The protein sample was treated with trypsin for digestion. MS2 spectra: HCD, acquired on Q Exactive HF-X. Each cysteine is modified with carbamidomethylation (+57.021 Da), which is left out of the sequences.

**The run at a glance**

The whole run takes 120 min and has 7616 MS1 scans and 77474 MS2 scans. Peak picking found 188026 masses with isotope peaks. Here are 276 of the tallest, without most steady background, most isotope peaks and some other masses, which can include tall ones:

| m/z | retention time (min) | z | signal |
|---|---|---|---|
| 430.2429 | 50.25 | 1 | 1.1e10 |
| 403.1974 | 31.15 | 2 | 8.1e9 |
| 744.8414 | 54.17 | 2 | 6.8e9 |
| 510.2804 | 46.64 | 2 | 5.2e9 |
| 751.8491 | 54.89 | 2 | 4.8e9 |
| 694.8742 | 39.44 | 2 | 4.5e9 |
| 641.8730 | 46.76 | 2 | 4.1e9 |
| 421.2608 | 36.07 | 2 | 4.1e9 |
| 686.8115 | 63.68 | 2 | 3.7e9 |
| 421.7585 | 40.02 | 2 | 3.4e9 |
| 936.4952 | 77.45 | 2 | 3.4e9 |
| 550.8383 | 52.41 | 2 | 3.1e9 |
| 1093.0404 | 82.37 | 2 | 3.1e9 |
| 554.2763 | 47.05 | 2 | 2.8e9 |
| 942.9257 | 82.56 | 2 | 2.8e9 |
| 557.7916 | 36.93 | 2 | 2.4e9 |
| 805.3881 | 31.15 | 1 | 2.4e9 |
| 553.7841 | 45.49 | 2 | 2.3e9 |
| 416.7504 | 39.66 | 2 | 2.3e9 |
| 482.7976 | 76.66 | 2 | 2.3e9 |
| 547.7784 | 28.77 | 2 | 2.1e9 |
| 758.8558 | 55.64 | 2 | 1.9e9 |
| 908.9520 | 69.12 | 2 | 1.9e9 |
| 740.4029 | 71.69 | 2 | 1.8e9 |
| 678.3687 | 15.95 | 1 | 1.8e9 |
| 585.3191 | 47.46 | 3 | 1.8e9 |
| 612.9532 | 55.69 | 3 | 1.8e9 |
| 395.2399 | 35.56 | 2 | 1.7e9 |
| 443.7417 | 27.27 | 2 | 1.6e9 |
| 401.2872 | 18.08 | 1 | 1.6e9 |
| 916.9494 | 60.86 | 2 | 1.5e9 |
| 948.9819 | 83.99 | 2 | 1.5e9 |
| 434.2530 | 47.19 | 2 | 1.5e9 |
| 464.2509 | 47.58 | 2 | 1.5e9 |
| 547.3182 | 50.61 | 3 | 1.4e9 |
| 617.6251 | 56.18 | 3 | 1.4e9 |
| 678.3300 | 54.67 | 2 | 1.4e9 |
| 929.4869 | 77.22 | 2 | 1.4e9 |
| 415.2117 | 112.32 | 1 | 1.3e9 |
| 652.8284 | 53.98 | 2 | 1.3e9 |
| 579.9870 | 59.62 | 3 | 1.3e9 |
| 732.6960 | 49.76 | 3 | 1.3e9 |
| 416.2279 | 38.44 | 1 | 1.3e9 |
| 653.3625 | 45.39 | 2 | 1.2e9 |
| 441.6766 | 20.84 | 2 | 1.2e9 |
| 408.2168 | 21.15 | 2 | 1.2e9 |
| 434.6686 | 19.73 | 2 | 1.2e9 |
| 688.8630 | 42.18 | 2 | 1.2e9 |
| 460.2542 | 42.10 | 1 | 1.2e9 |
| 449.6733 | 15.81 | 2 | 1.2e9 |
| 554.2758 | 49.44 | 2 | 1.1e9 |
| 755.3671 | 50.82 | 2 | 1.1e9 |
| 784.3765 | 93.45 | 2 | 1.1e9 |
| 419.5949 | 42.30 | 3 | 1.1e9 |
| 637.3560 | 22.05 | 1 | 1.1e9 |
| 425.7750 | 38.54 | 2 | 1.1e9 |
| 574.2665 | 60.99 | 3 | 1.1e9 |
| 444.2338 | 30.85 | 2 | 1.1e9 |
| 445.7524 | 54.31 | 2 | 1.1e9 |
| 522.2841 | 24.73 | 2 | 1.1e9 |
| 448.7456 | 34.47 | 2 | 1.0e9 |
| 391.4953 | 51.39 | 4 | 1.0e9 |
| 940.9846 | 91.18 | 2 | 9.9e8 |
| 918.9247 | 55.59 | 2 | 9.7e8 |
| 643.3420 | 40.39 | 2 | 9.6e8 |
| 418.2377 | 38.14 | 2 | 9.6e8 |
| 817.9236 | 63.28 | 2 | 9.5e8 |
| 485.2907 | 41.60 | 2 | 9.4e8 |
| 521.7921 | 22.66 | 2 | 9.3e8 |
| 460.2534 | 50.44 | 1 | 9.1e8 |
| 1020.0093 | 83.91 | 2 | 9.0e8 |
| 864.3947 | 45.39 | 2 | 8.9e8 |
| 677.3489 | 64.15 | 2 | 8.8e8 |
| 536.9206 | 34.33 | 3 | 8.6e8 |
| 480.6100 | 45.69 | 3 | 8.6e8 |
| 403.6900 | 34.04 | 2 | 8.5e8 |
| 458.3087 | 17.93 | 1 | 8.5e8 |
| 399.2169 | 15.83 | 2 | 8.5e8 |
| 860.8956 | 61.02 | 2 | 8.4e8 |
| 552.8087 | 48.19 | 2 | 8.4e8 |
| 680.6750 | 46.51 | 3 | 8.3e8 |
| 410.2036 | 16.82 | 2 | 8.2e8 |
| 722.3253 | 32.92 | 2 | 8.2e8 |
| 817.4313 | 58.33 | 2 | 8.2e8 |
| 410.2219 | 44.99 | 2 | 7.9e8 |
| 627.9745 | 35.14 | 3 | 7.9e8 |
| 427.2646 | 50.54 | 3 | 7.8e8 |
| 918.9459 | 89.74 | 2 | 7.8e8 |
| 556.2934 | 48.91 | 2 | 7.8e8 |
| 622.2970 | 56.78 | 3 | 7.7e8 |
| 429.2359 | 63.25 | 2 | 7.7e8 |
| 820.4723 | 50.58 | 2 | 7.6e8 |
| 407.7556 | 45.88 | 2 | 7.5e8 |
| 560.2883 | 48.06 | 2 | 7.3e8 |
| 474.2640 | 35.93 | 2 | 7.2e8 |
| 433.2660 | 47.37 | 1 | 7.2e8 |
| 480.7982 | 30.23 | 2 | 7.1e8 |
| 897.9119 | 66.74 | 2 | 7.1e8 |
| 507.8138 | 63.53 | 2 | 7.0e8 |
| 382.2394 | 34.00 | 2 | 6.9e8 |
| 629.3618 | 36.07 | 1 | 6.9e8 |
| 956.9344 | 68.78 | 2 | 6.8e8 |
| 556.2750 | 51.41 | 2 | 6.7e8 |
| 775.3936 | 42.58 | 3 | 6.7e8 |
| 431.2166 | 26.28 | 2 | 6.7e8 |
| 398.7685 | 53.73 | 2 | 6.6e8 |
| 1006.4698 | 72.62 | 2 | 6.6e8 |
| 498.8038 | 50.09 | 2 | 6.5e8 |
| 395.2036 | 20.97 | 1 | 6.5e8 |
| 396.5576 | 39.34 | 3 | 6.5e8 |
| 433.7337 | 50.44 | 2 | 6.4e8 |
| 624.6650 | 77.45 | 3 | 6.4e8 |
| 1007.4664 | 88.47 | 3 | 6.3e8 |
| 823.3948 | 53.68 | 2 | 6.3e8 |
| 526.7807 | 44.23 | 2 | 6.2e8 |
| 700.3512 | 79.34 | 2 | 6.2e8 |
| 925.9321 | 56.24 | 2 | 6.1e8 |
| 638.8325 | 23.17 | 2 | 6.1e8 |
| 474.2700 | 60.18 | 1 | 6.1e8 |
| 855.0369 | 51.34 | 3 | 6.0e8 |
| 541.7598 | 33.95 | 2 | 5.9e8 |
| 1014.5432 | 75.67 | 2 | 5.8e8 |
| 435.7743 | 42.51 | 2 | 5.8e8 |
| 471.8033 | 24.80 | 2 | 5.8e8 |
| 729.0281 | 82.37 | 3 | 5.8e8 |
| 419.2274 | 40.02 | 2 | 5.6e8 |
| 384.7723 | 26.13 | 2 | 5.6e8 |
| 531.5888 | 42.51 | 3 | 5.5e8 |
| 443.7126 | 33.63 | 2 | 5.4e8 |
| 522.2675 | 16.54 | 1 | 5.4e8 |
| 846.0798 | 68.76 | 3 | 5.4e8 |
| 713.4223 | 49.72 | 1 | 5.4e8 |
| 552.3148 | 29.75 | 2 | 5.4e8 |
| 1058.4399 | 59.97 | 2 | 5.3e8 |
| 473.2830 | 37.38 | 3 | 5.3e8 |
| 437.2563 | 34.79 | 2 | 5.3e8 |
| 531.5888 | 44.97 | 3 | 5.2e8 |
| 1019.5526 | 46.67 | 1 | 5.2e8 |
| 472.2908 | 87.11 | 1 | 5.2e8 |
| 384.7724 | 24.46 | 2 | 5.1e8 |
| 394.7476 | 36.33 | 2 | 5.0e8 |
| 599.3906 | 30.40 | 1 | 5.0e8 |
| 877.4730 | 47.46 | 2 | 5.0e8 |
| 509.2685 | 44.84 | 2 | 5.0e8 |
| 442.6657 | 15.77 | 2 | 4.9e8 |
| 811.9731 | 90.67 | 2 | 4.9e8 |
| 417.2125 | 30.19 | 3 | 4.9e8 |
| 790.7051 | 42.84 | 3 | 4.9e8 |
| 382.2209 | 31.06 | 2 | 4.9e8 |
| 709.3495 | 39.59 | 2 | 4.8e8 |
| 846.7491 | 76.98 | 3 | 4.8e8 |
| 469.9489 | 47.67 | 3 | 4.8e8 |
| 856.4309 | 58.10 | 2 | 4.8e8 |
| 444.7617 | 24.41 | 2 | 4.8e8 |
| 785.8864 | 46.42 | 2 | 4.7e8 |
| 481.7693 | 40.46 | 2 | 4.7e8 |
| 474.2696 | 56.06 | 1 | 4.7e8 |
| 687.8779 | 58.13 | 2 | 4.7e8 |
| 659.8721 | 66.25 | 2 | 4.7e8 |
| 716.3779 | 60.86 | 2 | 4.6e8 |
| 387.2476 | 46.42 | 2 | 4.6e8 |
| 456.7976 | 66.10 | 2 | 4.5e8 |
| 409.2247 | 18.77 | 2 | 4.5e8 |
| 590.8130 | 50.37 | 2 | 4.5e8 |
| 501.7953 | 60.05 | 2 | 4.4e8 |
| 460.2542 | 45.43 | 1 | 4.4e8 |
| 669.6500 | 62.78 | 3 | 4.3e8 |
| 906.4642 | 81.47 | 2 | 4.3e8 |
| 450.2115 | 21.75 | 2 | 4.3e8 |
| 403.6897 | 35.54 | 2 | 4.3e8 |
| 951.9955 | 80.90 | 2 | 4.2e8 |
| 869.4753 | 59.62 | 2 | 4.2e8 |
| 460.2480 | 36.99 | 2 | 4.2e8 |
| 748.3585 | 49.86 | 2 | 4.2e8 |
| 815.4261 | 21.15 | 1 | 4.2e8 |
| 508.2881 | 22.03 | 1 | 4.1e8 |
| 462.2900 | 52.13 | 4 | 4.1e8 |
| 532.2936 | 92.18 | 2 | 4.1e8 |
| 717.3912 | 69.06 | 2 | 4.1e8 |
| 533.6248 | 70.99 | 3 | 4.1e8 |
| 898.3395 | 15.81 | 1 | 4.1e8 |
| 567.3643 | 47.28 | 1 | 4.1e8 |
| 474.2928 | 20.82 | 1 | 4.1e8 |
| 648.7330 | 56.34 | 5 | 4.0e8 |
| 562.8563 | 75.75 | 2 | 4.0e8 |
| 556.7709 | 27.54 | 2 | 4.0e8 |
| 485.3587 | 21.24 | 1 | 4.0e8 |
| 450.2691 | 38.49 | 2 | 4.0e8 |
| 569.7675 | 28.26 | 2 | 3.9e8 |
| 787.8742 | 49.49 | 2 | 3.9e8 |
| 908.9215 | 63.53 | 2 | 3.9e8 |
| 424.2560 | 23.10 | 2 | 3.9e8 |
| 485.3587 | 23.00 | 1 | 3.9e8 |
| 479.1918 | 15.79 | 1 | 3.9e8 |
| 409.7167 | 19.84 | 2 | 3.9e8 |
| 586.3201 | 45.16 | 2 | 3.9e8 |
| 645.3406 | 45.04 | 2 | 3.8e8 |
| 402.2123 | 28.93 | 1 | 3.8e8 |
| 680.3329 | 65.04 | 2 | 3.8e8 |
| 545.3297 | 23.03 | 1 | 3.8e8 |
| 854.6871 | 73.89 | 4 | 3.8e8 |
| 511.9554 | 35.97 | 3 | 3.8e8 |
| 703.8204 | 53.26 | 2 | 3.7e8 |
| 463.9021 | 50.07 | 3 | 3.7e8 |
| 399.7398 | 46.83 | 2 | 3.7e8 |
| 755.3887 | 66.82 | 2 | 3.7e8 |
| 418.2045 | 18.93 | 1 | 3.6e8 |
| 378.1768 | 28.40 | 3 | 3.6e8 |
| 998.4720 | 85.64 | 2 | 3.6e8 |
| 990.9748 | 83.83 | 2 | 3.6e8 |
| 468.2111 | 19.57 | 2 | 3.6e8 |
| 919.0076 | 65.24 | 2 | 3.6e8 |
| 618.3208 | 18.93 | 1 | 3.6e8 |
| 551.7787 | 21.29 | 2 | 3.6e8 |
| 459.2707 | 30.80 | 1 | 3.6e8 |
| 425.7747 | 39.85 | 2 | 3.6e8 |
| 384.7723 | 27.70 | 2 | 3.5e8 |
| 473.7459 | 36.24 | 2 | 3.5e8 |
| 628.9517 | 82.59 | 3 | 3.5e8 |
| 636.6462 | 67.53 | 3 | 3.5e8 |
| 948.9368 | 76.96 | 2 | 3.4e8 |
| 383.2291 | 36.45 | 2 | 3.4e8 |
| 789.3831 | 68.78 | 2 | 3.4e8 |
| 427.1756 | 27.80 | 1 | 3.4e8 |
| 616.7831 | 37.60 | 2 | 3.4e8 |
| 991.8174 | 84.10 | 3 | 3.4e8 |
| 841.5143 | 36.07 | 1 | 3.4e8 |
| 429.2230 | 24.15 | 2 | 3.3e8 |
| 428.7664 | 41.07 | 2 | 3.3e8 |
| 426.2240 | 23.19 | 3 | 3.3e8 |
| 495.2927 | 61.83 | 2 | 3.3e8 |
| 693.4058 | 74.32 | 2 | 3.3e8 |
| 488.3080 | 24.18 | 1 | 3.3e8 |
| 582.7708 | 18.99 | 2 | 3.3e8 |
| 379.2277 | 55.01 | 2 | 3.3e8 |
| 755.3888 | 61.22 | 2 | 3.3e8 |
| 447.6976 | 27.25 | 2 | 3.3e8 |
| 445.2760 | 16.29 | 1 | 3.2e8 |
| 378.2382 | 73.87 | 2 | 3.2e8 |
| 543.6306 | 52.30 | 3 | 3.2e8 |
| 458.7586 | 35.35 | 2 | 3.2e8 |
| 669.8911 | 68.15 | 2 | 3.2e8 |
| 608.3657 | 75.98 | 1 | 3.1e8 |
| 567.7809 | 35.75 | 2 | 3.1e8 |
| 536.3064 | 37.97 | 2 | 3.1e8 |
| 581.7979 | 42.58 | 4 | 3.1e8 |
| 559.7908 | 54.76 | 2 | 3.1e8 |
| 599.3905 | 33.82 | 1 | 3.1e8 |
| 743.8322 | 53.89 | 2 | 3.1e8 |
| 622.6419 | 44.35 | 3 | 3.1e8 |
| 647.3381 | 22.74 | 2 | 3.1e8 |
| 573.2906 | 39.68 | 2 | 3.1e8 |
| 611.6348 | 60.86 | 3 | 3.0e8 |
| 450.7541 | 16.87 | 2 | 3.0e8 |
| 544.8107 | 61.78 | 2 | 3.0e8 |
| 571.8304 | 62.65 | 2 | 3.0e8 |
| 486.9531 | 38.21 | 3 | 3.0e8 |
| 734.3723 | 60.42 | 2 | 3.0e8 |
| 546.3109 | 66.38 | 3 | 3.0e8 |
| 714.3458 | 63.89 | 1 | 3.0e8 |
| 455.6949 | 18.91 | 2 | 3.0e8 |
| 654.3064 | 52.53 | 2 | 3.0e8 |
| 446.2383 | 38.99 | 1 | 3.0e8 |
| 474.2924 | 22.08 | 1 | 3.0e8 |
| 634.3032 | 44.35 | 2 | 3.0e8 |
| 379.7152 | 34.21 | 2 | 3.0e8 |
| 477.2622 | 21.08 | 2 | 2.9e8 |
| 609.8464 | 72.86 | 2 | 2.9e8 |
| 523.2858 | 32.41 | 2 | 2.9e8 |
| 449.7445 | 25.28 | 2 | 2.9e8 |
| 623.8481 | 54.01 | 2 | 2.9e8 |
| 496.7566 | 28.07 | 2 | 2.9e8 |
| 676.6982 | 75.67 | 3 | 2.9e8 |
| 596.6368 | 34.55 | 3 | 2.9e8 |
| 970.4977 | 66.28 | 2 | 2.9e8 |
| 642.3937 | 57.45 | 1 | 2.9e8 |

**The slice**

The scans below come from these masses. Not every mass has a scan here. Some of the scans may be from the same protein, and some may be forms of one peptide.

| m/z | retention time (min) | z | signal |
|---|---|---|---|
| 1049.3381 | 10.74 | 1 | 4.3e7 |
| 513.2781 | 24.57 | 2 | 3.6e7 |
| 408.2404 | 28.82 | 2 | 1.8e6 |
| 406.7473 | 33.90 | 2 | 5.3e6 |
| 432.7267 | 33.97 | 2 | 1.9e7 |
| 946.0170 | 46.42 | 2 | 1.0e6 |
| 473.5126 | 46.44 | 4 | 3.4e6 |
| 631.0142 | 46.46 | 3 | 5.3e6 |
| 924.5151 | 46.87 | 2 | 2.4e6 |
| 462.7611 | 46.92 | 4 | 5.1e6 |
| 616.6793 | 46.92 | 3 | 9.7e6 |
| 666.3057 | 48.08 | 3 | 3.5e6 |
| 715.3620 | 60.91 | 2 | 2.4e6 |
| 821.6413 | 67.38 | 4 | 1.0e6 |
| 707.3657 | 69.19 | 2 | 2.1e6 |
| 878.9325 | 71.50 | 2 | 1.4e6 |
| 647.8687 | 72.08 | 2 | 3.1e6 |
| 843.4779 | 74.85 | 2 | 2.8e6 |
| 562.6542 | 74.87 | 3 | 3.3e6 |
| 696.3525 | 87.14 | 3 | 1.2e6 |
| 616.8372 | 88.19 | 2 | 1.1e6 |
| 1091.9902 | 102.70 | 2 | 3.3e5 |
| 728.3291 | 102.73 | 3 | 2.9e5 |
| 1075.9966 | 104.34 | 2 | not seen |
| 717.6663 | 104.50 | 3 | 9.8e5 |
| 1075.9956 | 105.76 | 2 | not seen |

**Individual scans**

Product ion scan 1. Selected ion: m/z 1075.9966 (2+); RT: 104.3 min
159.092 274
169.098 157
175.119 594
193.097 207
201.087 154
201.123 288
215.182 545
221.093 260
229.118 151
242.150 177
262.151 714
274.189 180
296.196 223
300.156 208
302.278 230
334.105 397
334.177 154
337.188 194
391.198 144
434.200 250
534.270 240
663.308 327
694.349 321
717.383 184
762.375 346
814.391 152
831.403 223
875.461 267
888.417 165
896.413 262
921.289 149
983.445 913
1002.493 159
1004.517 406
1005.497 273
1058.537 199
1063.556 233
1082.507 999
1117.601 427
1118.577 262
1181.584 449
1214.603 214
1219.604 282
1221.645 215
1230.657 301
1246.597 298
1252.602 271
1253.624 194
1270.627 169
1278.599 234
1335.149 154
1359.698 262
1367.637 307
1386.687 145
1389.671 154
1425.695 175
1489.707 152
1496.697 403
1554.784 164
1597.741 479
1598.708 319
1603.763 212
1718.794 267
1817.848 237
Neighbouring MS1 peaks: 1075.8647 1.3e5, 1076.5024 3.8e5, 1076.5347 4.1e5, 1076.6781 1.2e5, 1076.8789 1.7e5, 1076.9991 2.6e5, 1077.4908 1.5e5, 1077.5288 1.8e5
Best match: ADM[+15.9949]VDDEELLELVEMEVR (0.99)
Assigned peaks:
175.119,y1+
274.189,y2+
334.105,b3+
534.270,y4+
663.308,y5+
762.375,y6+
875.461,y7+
1004.517,y8+
1117.601,y9+
1230.657,y10+
1359.698,y11+
1603.763,y13+
1718.794,y14+
1817.848,y15+

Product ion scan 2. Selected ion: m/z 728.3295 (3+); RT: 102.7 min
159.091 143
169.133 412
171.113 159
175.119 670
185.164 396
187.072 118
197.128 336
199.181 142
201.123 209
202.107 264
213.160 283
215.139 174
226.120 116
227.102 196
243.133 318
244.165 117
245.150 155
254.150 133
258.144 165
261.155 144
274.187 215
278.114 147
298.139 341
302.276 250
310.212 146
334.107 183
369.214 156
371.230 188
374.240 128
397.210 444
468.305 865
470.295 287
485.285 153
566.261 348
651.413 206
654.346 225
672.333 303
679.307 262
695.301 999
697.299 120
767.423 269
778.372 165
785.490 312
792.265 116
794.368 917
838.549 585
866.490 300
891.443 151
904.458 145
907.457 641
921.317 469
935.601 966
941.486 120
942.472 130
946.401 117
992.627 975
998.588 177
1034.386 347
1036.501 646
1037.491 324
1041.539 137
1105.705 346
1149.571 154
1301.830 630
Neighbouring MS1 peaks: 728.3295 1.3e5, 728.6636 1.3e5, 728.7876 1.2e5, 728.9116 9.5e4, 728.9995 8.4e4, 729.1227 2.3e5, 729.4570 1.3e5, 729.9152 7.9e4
Against scan 1, the neutral mass is about 31.99 Da heavier. Shared peaks include that scan's b3+, y1+ and y2+. Shifted by that mass: scan 1's y4+ to 566.261, y5+ to 695.301, y6+ to 794.368, y7+ to 907.457, y8+ to 1036.501.
Best match: ADM[+15.9949]VDDEELLELVEM[+31.9898]EVR (0.90)
Assigned peaks:
175.119,y1+
187.072,b2+
274.187,y2+
334.107,b3+
566.261,y4+
695.301,y5+
792.265,b7+
794.368,y6+
907.457,y7+
921.317,b8+
1034.386,b9+
1036.501,y8+
1149.571,y9+

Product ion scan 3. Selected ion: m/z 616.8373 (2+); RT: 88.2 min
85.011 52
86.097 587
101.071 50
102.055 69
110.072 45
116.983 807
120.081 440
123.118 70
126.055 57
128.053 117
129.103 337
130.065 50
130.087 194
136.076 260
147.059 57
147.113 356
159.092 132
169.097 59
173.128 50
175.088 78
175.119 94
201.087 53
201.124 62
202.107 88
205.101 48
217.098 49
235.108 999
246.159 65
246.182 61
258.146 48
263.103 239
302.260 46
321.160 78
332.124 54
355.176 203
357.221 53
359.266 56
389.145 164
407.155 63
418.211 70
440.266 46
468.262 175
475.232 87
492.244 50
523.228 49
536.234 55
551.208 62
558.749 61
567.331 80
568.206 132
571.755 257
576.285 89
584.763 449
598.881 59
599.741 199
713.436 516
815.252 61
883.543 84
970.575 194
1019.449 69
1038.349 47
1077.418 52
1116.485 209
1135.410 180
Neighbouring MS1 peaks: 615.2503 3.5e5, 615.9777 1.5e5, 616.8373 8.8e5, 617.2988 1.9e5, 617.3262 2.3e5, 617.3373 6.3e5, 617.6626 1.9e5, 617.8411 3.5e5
Best match: DFSGLPAWIVK (0.99)
Assigned peaks:
86.097,immonium L/I
120.081,immonium F
129.103,y1-H2O+
130.087,y1-NH3+
147.113,y1+
159.092,immonium W
169.097,int. PA
235.108,a2+
246.182,y2+
258.146,int. SGL
263.103,b2+
332.124,b3-H2O+
355.176,int. PAW
357.221,y6++
359.266,y3+
389.145,b4-H2O+
407.155,b4+
468.262,int. LPAW
567.331,int. PAWIV
713.436,y6+
883.543,y8+
970.575,y9+

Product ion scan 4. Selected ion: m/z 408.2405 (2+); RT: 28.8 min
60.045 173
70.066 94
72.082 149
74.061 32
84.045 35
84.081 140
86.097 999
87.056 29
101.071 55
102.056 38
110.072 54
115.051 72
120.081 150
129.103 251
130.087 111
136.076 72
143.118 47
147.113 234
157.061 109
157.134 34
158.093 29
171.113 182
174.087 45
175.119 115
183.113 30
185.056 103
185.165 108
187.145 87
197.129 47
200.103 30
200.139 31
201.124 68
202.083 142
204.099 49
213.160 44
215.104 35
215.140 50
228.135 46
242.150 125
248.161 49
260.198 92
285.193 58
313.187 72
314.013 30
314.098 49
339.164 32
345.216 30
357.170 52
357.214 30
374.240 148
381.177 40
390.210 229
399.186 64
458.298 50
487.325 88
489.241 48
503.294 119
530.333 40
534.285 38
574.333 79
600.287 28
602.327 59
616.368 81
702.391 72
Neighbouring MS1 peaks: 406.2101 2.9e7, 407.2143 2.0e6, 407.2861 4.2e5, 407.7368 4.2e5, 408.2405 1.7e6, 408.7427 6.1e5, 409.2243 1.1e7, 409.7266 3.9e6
Best match: LGAAIGASR (0.99)
Assigned peaks:
60.045,immonium S
86.097,immonium L/I
143.118,a2+
158.093,y1-NH3+
171.113,b2+
175.119,y1+
200.103,int. GAA
242.150,b3+
285.193,a4+
313.187,b4+
390.210,y4+
503.294,y5+
574.333,y6+
702.391,y8+

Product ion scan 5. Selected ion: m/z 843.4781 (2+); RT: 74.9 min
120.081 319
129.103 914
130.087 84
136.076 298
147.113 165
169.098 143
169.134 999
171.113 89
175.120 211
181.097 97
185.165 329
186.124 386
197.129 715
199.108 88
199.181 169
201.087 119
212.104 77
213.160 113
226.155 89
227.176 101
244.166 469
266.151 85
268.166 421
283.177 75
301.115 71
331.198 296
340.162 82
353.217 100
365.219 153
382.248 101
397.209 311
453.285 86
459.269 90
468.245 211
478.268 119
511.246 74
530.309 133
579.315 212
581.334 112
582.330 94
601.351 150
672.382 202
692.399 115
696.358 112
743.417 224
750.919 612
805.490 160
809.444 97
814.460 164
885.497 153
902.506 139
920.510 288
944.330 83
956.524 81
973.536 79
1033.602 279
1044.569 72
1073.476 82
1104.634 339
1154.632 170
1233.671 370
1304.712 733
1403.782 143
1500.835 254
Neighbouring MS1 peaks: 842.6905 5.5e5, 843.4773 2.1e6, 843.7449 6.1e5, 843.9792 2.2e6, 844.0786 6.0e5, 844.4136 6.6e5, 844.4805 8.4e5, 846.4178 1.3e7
Best match: GKPVAEAIDLLTFSPK (0.99)
Assigned peaks:
120.081,immonium F
129.103,y1-H2O+
130.087,y1-NH3+
147.113,y1+
169.098,b2-NH3+
169.134,int. PV-CO
171.113,int. VA
186.124,b2+
197.129,int. PV
199.181,int. LL-CO
201.087,int. AE
226.155,y2-H2O+
227.176,int. LL
244.166,y2+
266.151,b3-NH3+
268.166,int. PVA
283.177,b3+
331.198,y3+
365.219,b4-NH3+
382.248,b4+
397.209,int. PVAE
453.285,b5+
468.245,int. PVAEA
478.268,y4+
579.315,y5+
581.334,int. PVAEAI
582.330,b6+
692.399,y6+
750.919,y14++
805.490,y7+
902.506,y8-H2O+
920.510,y8+
1033.602,y9+
1104.634,y10+
1233.671,y11+
1304.712,y12+
1403.782,y13+
1500.835,y14+
Likely interfering peptide: AGGDPIM[+15.9949]GMGGIQSSPTAAAAAAAAAAAR, 3+, precursor 843.75. Ions: y1+ 175.120, b4+ 301.115, y5+ 459.269, y6+ 530.309, y8+ 672.382, y9+ 743.417, y10+ 814.460, y11+ 885.497, y12+ 956.524, b12+ 1073.476, y14+ 1154.632

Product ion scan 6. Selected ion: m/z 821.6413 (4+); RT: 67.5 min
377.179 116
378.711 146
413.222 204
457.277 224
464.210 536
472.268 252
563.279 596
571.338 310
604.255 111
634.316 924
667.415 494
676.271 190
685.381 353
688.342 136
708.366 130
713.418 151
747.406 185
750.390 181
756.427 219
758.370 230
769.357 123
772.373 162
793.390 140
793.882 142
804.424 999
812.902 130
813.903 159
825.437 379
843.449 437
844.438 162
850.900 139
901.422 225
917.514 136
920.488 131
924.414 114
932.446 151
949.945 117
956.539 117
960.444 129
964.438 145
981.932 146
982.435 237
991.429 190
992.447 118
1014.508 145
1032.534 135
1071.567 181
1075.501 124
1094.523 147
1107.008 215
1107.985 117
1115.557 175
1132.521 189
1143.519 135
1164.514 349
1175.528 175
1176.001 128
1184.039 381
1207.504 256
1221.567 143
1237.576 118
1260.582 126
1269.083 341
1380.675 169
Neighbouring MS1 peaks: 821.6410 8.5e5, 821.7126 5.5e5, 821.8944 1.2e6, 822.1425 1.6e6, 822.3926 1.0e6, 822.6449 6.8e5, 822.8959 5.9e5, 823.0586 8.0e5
Best match: no reliable match

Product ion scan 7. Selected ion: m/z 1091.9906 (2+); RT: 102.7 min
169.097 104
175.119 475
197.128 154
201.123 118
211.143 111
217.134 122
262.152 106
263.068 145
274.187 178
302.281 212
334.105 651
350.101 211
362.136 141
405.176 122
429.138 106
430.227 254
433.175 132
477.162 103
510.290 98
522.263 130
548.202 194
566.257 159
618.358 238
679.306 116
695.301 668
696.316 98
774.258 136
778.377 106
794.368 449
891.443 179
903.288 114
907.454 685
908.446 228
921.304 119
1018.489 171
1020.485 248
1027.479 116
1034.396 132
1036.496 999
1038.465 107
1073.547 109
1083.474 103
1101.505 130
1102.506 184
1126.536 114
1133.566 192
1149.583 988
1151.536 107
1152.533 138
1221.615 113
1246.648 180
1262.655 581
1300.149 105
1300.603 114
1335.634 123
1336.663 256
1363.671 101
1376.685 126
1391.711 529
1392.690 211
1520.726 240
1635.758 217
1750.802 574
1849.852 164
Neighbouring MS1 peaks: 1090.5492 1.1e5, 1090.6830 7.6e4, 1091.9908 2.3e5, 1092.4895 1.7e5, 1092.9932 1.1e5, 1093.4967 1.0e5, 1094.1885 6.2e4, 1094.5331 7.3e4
The same neutral mass as scan 2, in a different charge state and at about the same time. Recurring here: scan 2's y1+, y2+, y4+, y5+, y6+, y7+, y8+ and y9+.
Best match: ADM[+15.9949]VDDEELLELVEM[+31.9898]EVR (0.90)
Assigned peaks:
175.119,y1+
263.068,int. DM[+15.9949]
274.187,y2+
334.105,b3+
362.136,int. DM[+15.9949]V
433.175,b4+
477.162,int. DM[+15.9949]VD
548.202,b5+
566.257,y4+
695.301,y5+
774.258,b7-H2O+
794.368,y6+
903.288,b8-H2O+
907.454,y7+
921.304,b8+
1018.489,y8-H2O+
1034.396,b9+
1036.496,y8+
1083.474,parent-NH3++
1149.583,y9+
1262.655,y10+
1391.711,y11+
1520.726,y12+
1635.758,y13+
1750.802,y14+
1849.852,y15+

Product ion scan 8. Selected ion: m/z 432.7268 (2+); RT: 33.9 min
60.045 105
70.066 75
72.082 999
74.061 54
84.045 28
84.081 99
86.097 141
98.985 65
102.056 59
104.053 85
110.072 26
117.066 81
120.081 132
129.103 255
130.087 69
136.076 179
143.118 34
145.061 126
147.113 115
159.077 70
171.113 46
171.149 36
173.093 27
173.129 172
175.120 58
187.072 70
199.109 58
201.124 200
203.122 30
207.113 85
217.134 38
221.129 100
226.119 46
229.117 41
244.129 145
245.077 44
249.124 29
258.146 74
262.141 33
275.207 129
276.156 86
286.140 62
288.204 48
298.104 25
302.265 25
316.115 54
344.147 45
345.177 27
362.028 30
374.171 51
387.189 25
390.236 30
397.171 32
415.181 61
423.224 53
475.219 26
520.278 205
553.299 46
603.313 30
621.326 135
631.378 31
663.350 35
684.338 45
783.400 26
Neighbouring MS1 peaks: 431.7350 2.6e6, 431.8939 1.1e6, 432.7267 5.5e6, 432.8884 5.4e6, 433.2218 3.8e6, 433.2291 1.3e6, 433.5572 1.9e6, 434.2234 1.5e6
Best match: SGVTPFEK (0.99)
Assigned peaks:
60.045,a1+
70.066,immonium P
72.082,immonium V
74.061,immonium T
84.045,immonium E-H2O
84.081,immonium K-NH3
102.056,immonium E
117.066,a2+
120.081,immonium F
129.103,y1-H2O+
130.087,y1-NH3+
145.061,b2+
147.113,y1+
171.113,int. TP-CO
173.129,int. VT-CO
199.109,int. TP
201.124,int. VT
226.119,b3-H2O+
244.129,b3+
258.146,y2-H2O+
276.156,y2+
345.177,b4+
374.171,int. PFE
423.224,y3+
475.219,int. TPFE
520.278,y4+
603.313,y5-H2O+
621.326,y5+
Likely interfering peptide: VEDAVVMYDKK, 3+, precursor 432.89. Ions: b2+ 229.117, y2+ 275.207, b3+ 344.147, y3+ 390.236, b4+ 415.181, y4+ 553.299, y5+ 684.338

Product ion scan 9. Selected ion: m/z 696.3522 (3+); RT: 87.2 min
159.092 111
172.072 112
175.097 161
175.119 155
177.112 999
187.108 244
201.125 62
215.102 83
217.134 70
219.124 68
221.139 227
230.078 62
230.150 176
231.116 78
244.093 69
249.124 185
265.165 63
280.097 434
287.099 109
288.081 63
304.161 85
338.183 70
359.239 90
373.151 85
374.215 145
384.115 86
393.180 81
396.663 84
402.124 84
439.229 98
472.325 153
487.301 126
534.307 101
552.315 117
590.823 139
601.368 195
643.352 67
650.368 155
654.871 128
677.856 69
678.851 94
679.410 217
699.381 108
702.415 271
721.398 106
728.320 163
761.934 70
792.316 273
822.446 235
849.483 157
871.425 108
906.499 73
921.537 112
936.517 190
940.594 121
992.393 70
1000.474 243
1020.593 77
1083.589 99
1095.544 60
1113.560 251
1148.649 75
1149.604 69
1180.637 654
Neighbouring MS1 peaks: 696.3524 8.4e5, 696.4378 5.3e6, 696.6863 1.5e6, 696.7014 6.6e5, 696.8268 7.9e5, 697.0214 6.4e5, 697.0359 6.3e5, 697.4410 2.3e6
Best match: GGGDDYLTKPFSFTELLAR (0.99)
Assigned peaks:
172.072,b3+
175.119,y1+
230.078,int. GGD
287.099,b4+
288.081,int. GDD
359.239,y3+
384.115,b5-H2O+
402.124,b5+
472.325,y4+
590.823,y10++
601.368,y5+
654.871,y11++
702.415,y6+
761.934,y13++
849.483,y7+
936.517,y8+
1083.589,y9+
1180.637,y10+

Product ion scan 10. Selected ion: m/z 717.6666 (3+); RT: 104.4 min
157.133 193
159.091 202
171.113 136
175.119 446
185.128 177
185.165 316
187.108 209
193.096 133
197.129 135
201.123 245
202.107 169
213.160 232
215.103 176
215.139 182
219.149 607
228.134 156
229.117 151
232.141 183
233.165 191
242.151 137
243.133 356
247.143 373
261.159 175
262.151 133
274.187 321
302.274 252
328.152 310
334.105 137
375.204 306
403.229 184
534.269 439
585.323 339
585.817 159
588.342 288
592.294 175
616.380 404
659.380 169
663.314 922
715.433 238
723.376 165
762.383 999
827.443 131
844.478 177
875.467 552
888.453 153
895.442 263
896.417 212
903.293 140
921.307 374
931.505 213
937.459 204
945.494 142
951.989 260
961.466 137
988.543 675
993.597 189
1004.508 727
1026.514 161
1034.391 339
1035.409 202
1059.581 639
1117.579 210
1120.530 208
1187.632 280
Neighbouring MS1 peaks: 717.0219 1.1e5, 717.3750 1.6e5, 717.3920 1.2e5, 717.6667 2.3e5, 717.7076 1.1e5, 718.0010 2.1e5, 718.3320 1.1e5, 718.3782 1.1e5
The same neutral mass as scan 1, in a different charge state and at about the same time. Recurring here: that scan's y1+, y2+, y4+, y5+, y6+, y7+, y8+ and y9+.
Best match: ADM[+15.9949]VDDEELLELVEMEVR (0.99)
Assigned peaks:
175.119,y1+
274.187,y2+
334.105,b3+
403.229,y3+
534.269,y4+
663.314,y5+
762.383,y6+
875.467,y7+
903.293,b8-H2O+
921.307,b8+
1004.508,y8+
1034.391,b9+
1117.579,y9+
Likely interfering peptide: FVQAGSEVSALLGR, 2+, precursor 717.39. Ions: y2+ 232.141, b2+ 247.143, b3+ 375.204, y6+ 616.380, y10+ 988.543, y11+ 1059.581, y12+ 1187.632

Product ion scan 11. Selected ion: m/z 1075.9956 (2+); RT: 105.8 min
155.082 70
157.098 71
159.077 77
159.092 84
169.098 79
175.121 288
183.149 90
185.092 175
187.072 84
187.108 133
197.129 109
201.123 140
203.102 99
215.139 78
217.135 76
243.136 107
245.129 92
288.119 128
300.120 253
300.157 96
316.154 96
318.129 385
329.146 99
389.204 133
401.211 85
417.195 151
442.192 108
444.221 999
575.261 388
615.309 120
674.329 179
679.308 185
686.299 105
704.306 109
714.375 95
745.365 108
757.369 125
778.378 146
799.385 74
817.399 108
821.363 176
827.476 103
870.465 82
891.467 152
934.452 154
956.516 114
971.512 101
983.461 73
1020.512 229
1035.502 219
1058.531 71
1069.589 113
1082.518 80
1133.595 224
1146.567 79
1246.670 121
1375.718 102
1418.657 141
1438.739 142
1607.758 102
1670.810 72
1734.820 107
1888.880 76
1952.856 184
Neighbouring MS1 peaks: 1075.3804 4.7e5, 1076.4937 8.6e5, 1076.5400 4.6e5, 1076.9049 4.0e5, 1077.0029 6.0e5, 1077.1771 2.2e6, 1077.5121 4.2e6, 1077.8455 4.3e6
Best match: ADMVDDEELLELVEM[+15.9949]EVR (0.99)
Assigned peaks:
159.077,a2+
175.121,y1+
187.072,b2+
615.309,y5-CH4SO+
679.308,y5+
778.378,y6+
891.467,y7+
1020.512,y8+
1069.589,y9-CH4SO+
1133.595,y9+
1246.670,y10+
1375.718,y11+
1670.810,y14-CH4SO+
1734.820,y14+

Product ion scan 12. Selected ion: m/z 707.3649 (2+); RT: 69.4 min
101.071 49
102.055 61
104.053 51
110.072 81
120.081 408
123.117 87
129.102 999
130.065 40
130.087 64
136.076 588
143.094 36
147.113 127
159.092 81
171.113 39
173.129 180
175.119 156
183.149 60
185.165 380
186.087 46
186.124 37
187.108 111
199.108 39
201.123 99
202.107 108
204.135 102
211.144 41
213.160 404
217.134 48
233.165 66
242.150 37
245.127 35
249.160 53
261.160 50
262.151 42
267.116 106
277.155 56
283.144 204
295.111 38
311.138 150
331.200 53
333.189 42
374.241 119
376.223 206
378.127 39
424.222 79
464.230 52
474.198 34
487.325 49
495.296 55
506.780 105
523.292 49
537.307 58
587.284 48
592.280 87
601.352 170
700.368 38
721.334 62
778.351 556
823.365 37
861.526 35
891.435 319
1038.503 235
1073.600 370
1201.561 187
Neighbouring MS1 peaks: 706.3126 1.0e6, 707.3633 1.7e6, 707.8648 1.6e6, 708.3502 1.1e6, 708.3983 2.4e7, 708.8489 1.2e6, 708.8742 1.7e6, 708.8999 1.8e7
Best match: VLYFIGEQMASR (0.99)
Assigned peaks:
101.071,immonium Q
102.055,immonium E
104.053,immonium M
120.081,immonium F
136.076,immonium Y
171.113,int. IG
175.119,y1+
185.165,a2+
213.160,b2+
233.165,int. FI-CO
245.127,y2-NH3+
249.160,int. LY-CO
261.160,int. FI
262.151,y2+
277.155,int. LY
283.144,int. YF-CO
311.138,int. YF
333.189,y3+
376.223,b3+
424.222,int. LYF
464.230,y4+
495.296,a4+
523.292,b4+
537.307,int. LYFI
721.334,y6+
778.351,y7+
891.435,y8+
1038.503,y9+
1201.561,y10+

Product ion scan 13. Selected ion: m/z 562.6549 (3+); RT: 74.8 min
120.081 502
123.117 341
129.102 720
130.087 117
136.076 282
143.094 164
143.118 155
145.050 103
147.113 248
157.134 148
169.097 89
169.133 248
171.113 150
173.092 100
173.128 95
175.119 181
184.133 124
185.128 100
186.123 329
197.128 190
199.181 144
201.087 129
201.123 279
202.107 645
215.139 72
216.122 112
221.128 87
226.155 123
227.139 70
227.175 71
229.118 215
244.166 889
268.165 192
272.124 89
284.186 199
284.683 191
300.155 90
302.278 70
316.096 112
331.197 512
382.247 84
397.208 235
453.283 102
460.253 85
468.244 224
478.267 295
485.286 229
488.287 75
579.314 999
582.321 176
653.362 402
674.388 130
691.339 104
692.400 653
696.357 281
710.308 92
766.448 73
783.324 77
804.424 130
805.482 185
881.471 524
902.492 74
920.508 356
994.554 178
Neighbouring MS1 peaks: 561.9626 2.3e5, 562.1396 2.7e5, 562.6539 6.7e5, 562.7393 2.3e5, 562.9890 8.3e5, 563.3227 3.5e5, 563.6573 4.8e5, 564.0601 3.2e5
The same neutral mass as scan 5, in a different charge state and at about the same time. Shared peaks include scan 5's y1+, y2+, y3+, y4+, y5+, y6+, y7+ and y8+.
Best match: GKPVAEAIDLLTFSPK (0.99)
Assigned peaks:
120.081,immonium F
129.102,y1-H2O+
130.087,y1-NH3+
143.118,int. VA-CO
147.113,y1+
157.134,int. AI-CO
169.097,b2-NH3+
169.133,int. PV-CO
171.113,int. VA
173.092,int. AE-CO
185.128,int. AI
186.123,b2+
197.128,int. PV
199.181,int. LL-CO
201.087,int. AE
201.123,int. ID-CO
215.139,int. LT
226.155,y2-H2O+
227.139,y2-NH3+
227.175,int. LL
229.118,int. ID
244.166,y2+
268.165,int. PVA
272.124,int. AEA
300.155,int. VAE
331.197,y3+
382.247,b4+
397.208,int. PVAE
453.283,b5+
460.253,y4-H2O+
468.244,int. PVAEA
478.267,y4+
579.314,y5+
582.321,b6+
653.362,b7+
674.388,y6-H2O+
692.400,y6+
766.448,b8+
805.482,y7+
881.471,b9+
902.492,y8-H2O+
920.508,y8+
994.554,b10+

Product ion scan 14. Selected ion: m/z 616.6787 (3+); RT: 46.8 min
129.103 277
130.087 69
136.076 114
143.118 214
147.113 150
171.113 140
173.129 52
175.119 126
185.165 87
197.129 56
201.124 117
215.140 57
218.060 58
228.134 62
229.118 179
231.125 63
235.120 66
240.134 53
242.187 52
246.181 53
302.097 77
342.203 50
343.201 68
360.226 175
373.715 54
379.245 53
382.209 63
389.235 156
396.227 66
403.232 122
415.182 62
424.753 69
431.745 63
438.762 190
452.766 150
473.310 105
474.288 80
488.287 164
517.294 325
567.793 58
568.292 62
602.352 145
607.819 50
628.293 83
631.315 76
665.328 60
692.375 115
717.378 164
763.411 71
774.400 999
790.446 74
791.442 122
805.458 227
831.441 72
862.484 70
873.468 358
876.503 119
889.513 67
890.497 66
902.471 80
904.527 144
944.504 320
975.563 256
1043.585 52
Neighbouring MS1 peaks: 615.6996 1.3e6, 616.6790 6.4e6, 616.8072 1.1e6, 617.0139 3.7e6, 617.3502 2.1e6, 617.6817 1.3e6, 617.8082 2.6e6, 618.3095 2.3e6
Best match: IKHPSEIVAVGDEINVK (0.99)
Assigned peaks:
129.103,y1-H2O+
130.087,y1-NH3+
143.118,int. VA-CO
147.113,y1+
171.113,int. VA
228.134,int. IN
235.120,int. HP
242.187,b2+
246.181,y2+
302.097,int. GDE
342.203,int. EIV
343.201,y3-NH3+
360.226,y3+
379.245,b3+
403.232,b7++
415.182,int. GDEI
452.766,b8++
473.310,y4+
488.287,b9++
602.352,y5+
692.375,b6+
717.378,y6+
774.400,y7+
805.458,b7+
873.468,y8+
904.527,b8+
944.504,y9+
975.563,b9+

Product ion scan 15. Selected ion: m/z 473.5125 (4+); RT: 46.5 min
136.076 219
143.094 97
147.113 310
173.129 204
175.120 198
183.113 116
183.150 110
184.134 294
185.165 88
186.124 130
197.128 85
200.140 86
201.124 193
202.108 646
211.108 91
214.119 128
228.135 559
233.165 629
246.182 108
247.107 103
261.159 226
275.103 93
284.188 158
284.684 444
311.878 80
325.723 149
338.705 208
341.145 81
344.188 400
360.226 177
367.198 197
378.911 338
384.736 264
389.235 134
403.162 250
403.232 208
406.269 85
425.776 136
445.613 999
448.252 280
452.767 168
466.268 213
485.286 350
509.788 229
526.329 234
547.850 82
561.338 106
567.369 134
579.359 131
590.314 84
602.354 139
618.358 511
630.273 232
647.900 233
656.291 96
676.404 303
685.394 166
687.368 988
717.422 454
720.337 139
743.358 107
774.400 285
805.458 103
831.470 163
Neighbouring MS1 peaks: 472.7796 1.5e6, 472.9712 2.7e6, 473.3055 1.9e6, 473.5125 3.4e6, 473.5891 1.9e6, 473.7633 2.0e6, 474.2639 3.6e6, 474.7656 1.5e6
Best match: IKHPSEIVNVGDEINVK (0.90)
Assigned peaks:
147.113,y1+
246.182,y2+
360.226,y3+
403.232,b7++
452.767,b8++
509.788,b9++
602.354,y5+
774.400,y7+
805.458,b7+
Likely interfering peptide: AKEEGDLPLVGYK, 3+, precursor 473.59. Ions: b2+ 200.140, y3+ 367.198, y4+ 466.268, b6+ 630.273, y6+ 676.404, b7+ 743.358

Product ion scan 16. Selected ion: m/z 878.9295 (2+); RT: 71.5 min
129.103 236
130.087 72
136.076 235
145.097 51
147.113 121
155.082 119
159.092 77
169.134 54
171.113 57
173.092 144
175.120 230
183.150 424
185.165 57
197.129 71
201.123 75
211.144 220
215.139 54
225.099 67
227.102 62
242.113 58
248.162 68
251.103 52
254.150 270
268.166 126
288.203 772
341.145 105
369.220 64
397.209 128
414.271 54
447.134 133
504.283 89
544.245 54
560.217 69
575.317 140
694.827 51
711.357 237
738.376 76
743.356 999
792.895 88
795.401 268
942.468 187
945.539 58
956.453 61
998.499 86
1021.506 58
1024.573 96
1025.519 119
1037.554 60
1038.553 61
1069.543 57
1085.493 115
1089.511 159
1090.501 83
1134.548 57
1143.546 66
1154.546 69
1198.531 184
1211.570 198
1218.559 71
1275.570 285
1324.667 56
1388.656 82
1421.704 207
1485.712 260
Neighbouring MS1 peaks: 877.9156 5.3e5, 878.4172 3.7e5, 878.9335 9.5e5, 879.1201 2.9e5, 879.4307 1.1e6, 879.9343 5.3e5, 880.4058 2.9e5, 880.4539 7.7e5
Best match: ATVPLGEM[+15.9949]FGYATDLR (0.99)
Assigned peaks:
136.076,immonium Y
145.097,a2+
155.082,b2-H2O+
169.134,int. VP-CO
171.113,int. LG
173.092,b2+
175.120,y1+
183.150,int. PL-CO
197.129,int. VP
201.123,int. TV
211.144,int. PL
254.150,b3-H2O+
268.166,int. PLG
288.203,y2+
369.220,b4+
397.209,int. PLGE
504.283,y4+
544.245,int. PLGEM[+15.9949]
575.317,y5+
694.827,y12++
711.357,y13-CH4SO++
738.376,y6+
743.356,y13++
792.895,y14++
795.401,y7+
942.468,y8+
1089.511,y9+
1154.546,y10-CH4SO+
1211.570,y11-CH4SO+
1218.559,y10+
1275.570,y11+
1388.656,y12+
1421.704,y13-CH4SO+
1485.712,y13+

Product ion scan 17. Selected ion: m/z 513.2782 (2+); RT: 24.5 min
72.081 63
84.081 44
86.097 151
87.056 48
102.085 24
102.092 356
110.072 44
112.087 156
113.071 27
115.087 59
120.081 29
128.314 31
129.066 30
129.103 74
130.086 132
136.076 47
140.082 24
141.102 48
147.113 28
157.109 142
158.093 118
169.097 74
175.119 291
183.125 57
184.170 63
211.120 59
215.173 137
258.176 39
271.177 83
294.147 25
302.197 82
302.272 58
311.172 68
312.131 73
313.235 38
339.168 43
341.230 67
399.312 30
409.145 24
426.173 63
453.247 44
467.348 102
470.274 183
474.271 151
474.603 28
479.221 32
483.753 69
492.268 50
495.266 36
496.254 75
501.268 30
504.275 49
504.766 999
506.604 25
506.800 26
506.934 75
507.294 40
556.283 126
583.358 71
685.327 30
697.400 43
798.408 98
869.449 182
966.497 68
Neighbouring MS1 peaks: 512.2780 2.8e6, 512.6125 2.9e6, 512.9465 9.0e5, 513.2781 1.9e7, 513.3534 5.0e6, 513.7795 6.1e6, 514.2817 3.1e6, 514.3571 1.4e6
Best match: RALVEYM[+15.9949]K (0.30); else RALEVYM[+15.9949]K (0.20); else something else (0.50)
These differ by one swap of neighbours.
Assigned peaks (top candidate):
72.081,immonium V
84.081,immonium K-NH3
86.097,immonium L/I
112.087,immonium R-NH3
129.103,y1-H2O+
130.086,y1-NH3+
136.076,immonium Y
147.113,y1+
211.120,b2-NH3+
294.147,y2+
313.235,a3+
341.230,b3+
504.275,parent-H2O++
504.766,parent-NH3++
685.327,y5+
798.408,y6+
869.449,y7+

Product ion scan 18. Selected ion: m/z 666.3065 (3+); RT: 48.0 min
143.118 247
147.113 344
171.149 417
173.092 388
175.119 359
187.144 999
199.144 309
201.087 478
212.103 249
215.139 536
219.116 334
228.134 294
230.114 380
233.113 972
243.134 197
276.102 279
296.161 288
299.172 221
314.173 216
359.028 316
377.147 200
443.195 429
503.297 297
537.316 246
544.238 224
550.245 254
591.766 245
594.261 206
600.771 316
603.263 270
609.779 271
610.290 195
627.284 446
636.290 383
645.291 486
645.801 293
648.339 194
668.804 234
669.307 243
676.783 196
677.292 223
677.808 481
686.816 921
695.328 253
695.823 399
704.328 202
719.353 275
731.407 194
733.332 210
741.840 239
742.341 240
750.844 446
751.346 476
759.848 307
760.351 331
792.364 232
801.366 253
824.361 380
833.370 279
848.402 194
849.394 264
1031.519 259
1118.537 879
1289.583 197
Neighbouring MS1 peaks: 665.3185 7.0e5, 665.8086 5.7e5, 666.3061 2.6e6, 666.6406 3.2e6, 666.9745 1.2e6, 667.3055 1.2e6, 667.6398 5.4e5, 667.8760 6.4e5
Best match: [+42.0106]-MTRTIDYGNLM[+15.9949]HEAMR (0.25); else something else (0.75)
Assigned peaks:
175.119,y1+
314.173,b5-H2O++
668.804,b11-H2O++
669.307,b11-NH3++
676.783,y11++
677.808,b11++
733.332,y12++
742.341,b6-H2O+
760.351,b6+

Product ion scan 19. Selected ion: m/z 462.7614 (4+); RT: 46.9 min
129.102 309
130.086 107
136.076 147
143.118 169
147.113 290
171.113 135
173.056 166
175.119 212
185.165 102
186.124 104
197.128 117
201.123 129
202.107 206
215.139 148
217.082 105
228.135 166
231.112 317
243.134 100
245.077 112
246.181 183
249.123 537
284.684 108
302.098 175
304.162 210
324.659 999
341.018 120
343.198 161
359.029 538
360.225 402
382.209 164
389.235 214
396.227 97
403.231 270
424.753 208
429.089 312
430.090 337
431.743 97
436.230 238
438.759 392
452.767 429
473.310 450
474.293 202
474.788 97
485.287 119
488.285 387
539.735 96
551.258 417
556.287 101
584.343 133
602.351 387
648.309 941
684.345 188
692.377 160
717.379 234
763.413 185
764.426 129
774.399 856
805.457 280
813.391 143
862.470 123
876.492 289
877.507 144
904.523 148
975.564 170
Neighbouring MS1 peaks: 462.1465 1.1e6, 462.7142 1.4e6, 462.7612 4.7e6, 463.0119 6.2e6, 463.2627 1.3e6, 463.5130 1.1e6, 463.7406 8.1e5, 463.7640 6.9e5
Same neutral mass as scan 14, in a different charge state and at about the same time. Recurring here: scan 14's b9++, y1+, y2+, y3+, y4+, y5+, y6+ and y7+.
Best match: IKHPSEIVAVGDEINVK (0.99)
Assigned peaks:
129.102,y1-H2O+
130.086,y1-NH3+
147.113,y1+
228.135,int. AVG
246.181,y2+
302.098,int. GDE
343.198,y3-NH3+
360.225,y3+
403.231,b7++
452.767,b8++
473.310,y4+
488.285,b9++
584.343,y5-H2O+
602.351,y5+
692.377,b6+
717.379,y6+
774.399,y7+
805.457,b7+
904.523,b8+
975.564,b9+

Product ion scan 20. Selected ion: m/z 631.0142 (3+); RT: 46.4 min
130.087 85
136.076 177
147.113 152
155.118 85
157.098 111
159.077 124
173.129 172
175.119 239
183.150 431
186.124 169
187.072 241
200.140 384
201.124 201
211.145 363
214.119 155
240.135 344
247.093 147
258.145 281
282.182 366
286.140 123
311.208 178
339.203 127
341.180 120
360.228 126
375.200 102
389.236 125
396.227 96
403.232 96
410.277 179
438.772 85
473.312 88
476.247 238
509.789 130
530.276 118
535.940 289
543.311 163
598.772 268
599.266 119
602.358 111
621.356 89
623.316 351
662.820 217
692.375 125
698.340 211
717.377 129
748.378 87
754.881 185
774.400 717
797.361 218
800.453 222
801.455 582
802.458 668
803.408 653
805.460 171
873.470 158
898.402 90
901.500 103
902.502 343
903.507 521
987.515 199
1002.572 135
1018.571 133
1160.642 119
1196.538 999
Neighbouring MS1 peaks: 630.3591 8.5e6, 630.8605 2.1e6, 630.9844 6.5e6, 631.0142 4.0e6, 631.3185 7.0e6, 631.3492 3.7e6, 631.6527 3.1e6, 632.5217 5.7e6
Same neutral mass as scan 15, in a different charge state and at about the same time. Shared peaks include scan 15's b7+, b7++, b9++, y1+, y3+, y5+ and y7+.
Best match: IKHPSEIVNVGDEINVK (0.99)
Assigned peaks:
130.087,y1-NH3+
147.113,y1+
360.228,y3+
403.232,b7++
473.312,y4+
509.789,b9++
602.358,y5+
692.375,b6+
717.377,y6+
774.400,y7+
805.460,b7+
873.470,y8+
987.515,y9+
1018.571,b9+

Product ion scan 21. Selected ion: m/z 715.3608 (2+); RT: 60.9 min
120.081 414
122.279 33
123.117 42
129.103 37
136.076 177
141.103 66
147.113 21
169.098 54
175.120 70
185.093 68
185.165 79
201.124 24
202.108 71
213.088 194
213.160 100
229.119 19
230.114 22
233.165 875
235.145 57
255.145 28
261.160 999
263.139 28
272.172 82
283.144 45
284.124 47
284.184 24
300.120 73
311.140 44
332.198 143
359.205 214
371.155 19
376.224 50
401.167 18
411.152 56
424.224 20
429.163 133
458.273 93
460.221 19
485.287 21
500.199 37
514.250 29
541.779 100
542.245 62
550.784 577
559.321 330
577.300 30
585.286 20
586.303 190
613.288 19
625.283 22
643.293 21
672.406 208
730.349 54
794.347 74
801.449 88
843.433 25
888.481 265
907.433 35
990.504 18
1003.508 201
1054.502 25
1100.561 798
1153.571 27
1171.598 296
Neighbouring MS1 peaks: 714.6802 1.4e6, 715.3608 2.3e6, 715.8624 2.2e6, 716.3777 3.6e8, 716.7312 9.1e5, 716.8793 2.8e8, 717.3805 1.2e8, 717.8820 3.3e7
Against scan 12, this peptide measures about 15.99 Da heavier. Shared peaks include that scan's b2+, b3+ and y1+. Shifted by that mass: that scan's y7+ to 794.347, y8+ to 907.433, y9+ to 1054.502.
Best match: VLYFIGEQM[+15.9949]ASR (0.90)
Assigned peaks:
120.081,immonium F
136.076,immonium Y
175.120,y1+
185.165,a2+
213.160,b2+
376.224,b3+
730.349,y7-CH4SO+
794.347,y7+
843.433,y8-CH4SO+
907.433,y8+
990.504,y9-CH4SO+
1054.502,y9+
1153.571,y10-CH4SO+

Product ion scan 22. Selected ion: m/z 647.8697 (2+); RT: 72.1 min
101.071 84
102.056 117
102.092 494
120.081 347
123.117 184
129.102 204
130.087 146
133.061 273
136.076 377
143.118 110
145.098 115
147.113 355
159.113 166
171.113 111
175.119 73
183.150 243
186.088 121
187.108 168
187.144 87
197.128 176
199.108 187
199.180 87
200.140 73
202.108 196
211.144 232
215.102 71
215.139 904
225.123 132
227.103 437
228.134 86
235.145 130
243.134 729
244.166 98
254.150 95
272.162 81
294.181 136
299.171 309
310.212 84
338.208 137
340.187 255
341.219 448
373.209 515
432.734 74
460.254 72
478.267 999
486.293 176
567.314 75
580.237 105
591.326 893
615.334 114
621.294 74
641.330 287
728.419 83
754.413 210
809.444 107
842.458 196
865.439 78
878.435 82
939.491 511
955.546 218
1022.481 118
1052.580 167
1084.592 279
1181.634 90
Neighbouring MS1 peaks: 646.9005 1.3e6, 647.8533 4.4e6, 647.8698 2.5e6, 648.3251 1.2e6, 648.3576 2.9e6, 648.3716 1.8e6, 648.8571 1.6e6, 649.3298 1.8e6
Best match: LPELNIELPEK (0.99)
Assigned peaks:
102.056,immonium E
129.102,y1-H2O+
130.087,y1-NH3+
147.113,y1+
183.150,a2+
211.144,b2+
340.187,b3+
341.219,int. LNI
373.209,y3+
486.293,y4+
567.314,b5+
591.326,y10++
615.334,y5+
728.419,y6+
809.444,b7+
842.458,y7+
955.546,y8+
1084.592,y9+
1181.634,y10+
Likely interfering peptide: ELIGQLYPSFK, 2+, precursor 647.86. Ions: b2+ 243.134, y2+ 294.181, y4+ 478.267, y5+ 641.330, y6+ 754.413, y8+ 939.491, y9+ 1052.580

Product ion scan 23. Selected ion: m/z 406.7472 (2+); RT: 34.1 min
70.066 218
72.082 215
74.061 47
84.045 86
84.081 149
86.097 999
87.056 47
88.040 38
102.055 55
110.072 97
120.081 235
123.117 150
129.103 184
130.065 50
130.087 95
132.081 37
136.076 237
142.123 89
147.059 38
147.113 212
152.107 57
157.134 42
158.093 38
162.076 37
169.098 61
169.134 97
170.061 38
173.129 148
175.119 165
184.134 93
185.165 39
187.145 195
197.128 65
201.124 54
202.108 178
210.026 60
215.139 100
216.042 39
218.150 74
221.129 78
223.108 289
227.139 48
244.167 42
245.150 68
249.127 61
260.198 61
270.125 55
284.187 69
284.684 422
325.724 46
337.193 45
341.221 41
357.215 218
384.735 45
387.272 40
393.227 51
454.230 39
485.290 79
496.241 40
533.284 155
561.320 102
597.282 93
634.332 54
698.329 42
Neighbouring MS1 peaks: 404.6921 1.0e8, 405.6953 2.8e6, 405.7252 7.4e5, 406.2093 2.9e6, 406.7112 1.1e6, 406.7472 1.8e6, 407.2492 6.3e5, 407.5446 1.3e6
Best match: VPAGVEIK (0.55); else something else (0.45)
Assigned peaks:
70.066,immonium P
72.082,immonium V
84.045,immonium E-H2O
84.081,immonium K-NH3
86.097,immonium L/I
102.055,immonium E
129.103,y1-H2O+
130.087,y1-NH3+
147.113,y1+
169.134,a2+
197.128,b2+
260.198,y2+
357.215,y7++
454.230,int. PAGVE

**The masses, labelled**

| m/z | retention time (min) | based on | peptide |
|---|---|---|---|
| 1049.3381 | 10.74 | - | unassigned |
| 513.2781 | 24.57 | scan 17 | RALVEYM[+15.9949]K (only a guess) |
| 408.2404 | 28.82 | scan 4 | LGAAIGASR |
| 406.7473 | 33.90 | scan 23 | VPAGVEIK (uncertain) |
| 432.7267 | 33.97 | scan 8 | SGVTPFEK |
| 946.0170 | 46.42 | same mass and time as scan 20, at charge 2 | IKHPSEIVNVGDEINVK |
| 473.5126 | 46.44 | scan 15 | IKHPSEIVNVGDEINVK |
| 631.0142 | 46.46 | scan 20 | IKHPSEIVNVGDEINVK |
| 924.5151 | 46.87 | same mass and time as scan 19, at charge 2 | IKHPSEIVAVGDEINVK |
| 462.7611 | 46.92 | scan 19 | IKHPSEIVAVGDEINVK |
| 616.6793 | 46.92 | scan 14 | IKHPSEIVAVGDEINVK |
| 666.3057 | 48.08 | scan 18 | [+42.0106]-MTRTIDYGNLM[+15.9949]HEAMR (only a guess) |
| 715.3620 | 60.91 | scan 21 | VLYFIGEQM[+15.9949]ASR |
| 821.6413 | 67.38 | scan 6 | unassigned |
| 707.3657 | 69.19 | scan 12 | VLYFIGEQMASR |
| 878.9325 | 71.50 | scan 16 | ATVPLGEM[+15.9949]FGYATDLR |
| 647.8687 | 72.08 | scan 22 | LPELNIELPEK |
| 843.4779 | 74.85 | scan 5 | GKPVAEAIDLLTFSPK |
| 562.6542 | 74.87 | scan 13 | GKPVAEAIDLLTFSPK |
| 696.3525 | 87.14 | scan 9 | GGGDDYLTKPFSFTELLAR |
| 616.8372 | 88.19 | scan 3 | DFSGLPAWIVK |
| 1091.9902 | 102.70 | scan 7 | ADM[+15.9949]VDDEELLELVEM[+31.9898]EVR |
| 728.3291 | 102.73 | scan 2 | ADM[+15.9949]VDDEELLELVEM[+31.9898]EVR |
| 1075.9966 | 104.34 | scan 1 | ADM[+15.9949]VDDEELLELVEMEVR |
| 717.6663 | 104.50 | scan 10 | ADM[+15.9949]VDDEELLELVEMEVR |
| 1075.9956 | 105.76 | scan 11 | ADMVDDEELLELVEM[+15.9949]EVR |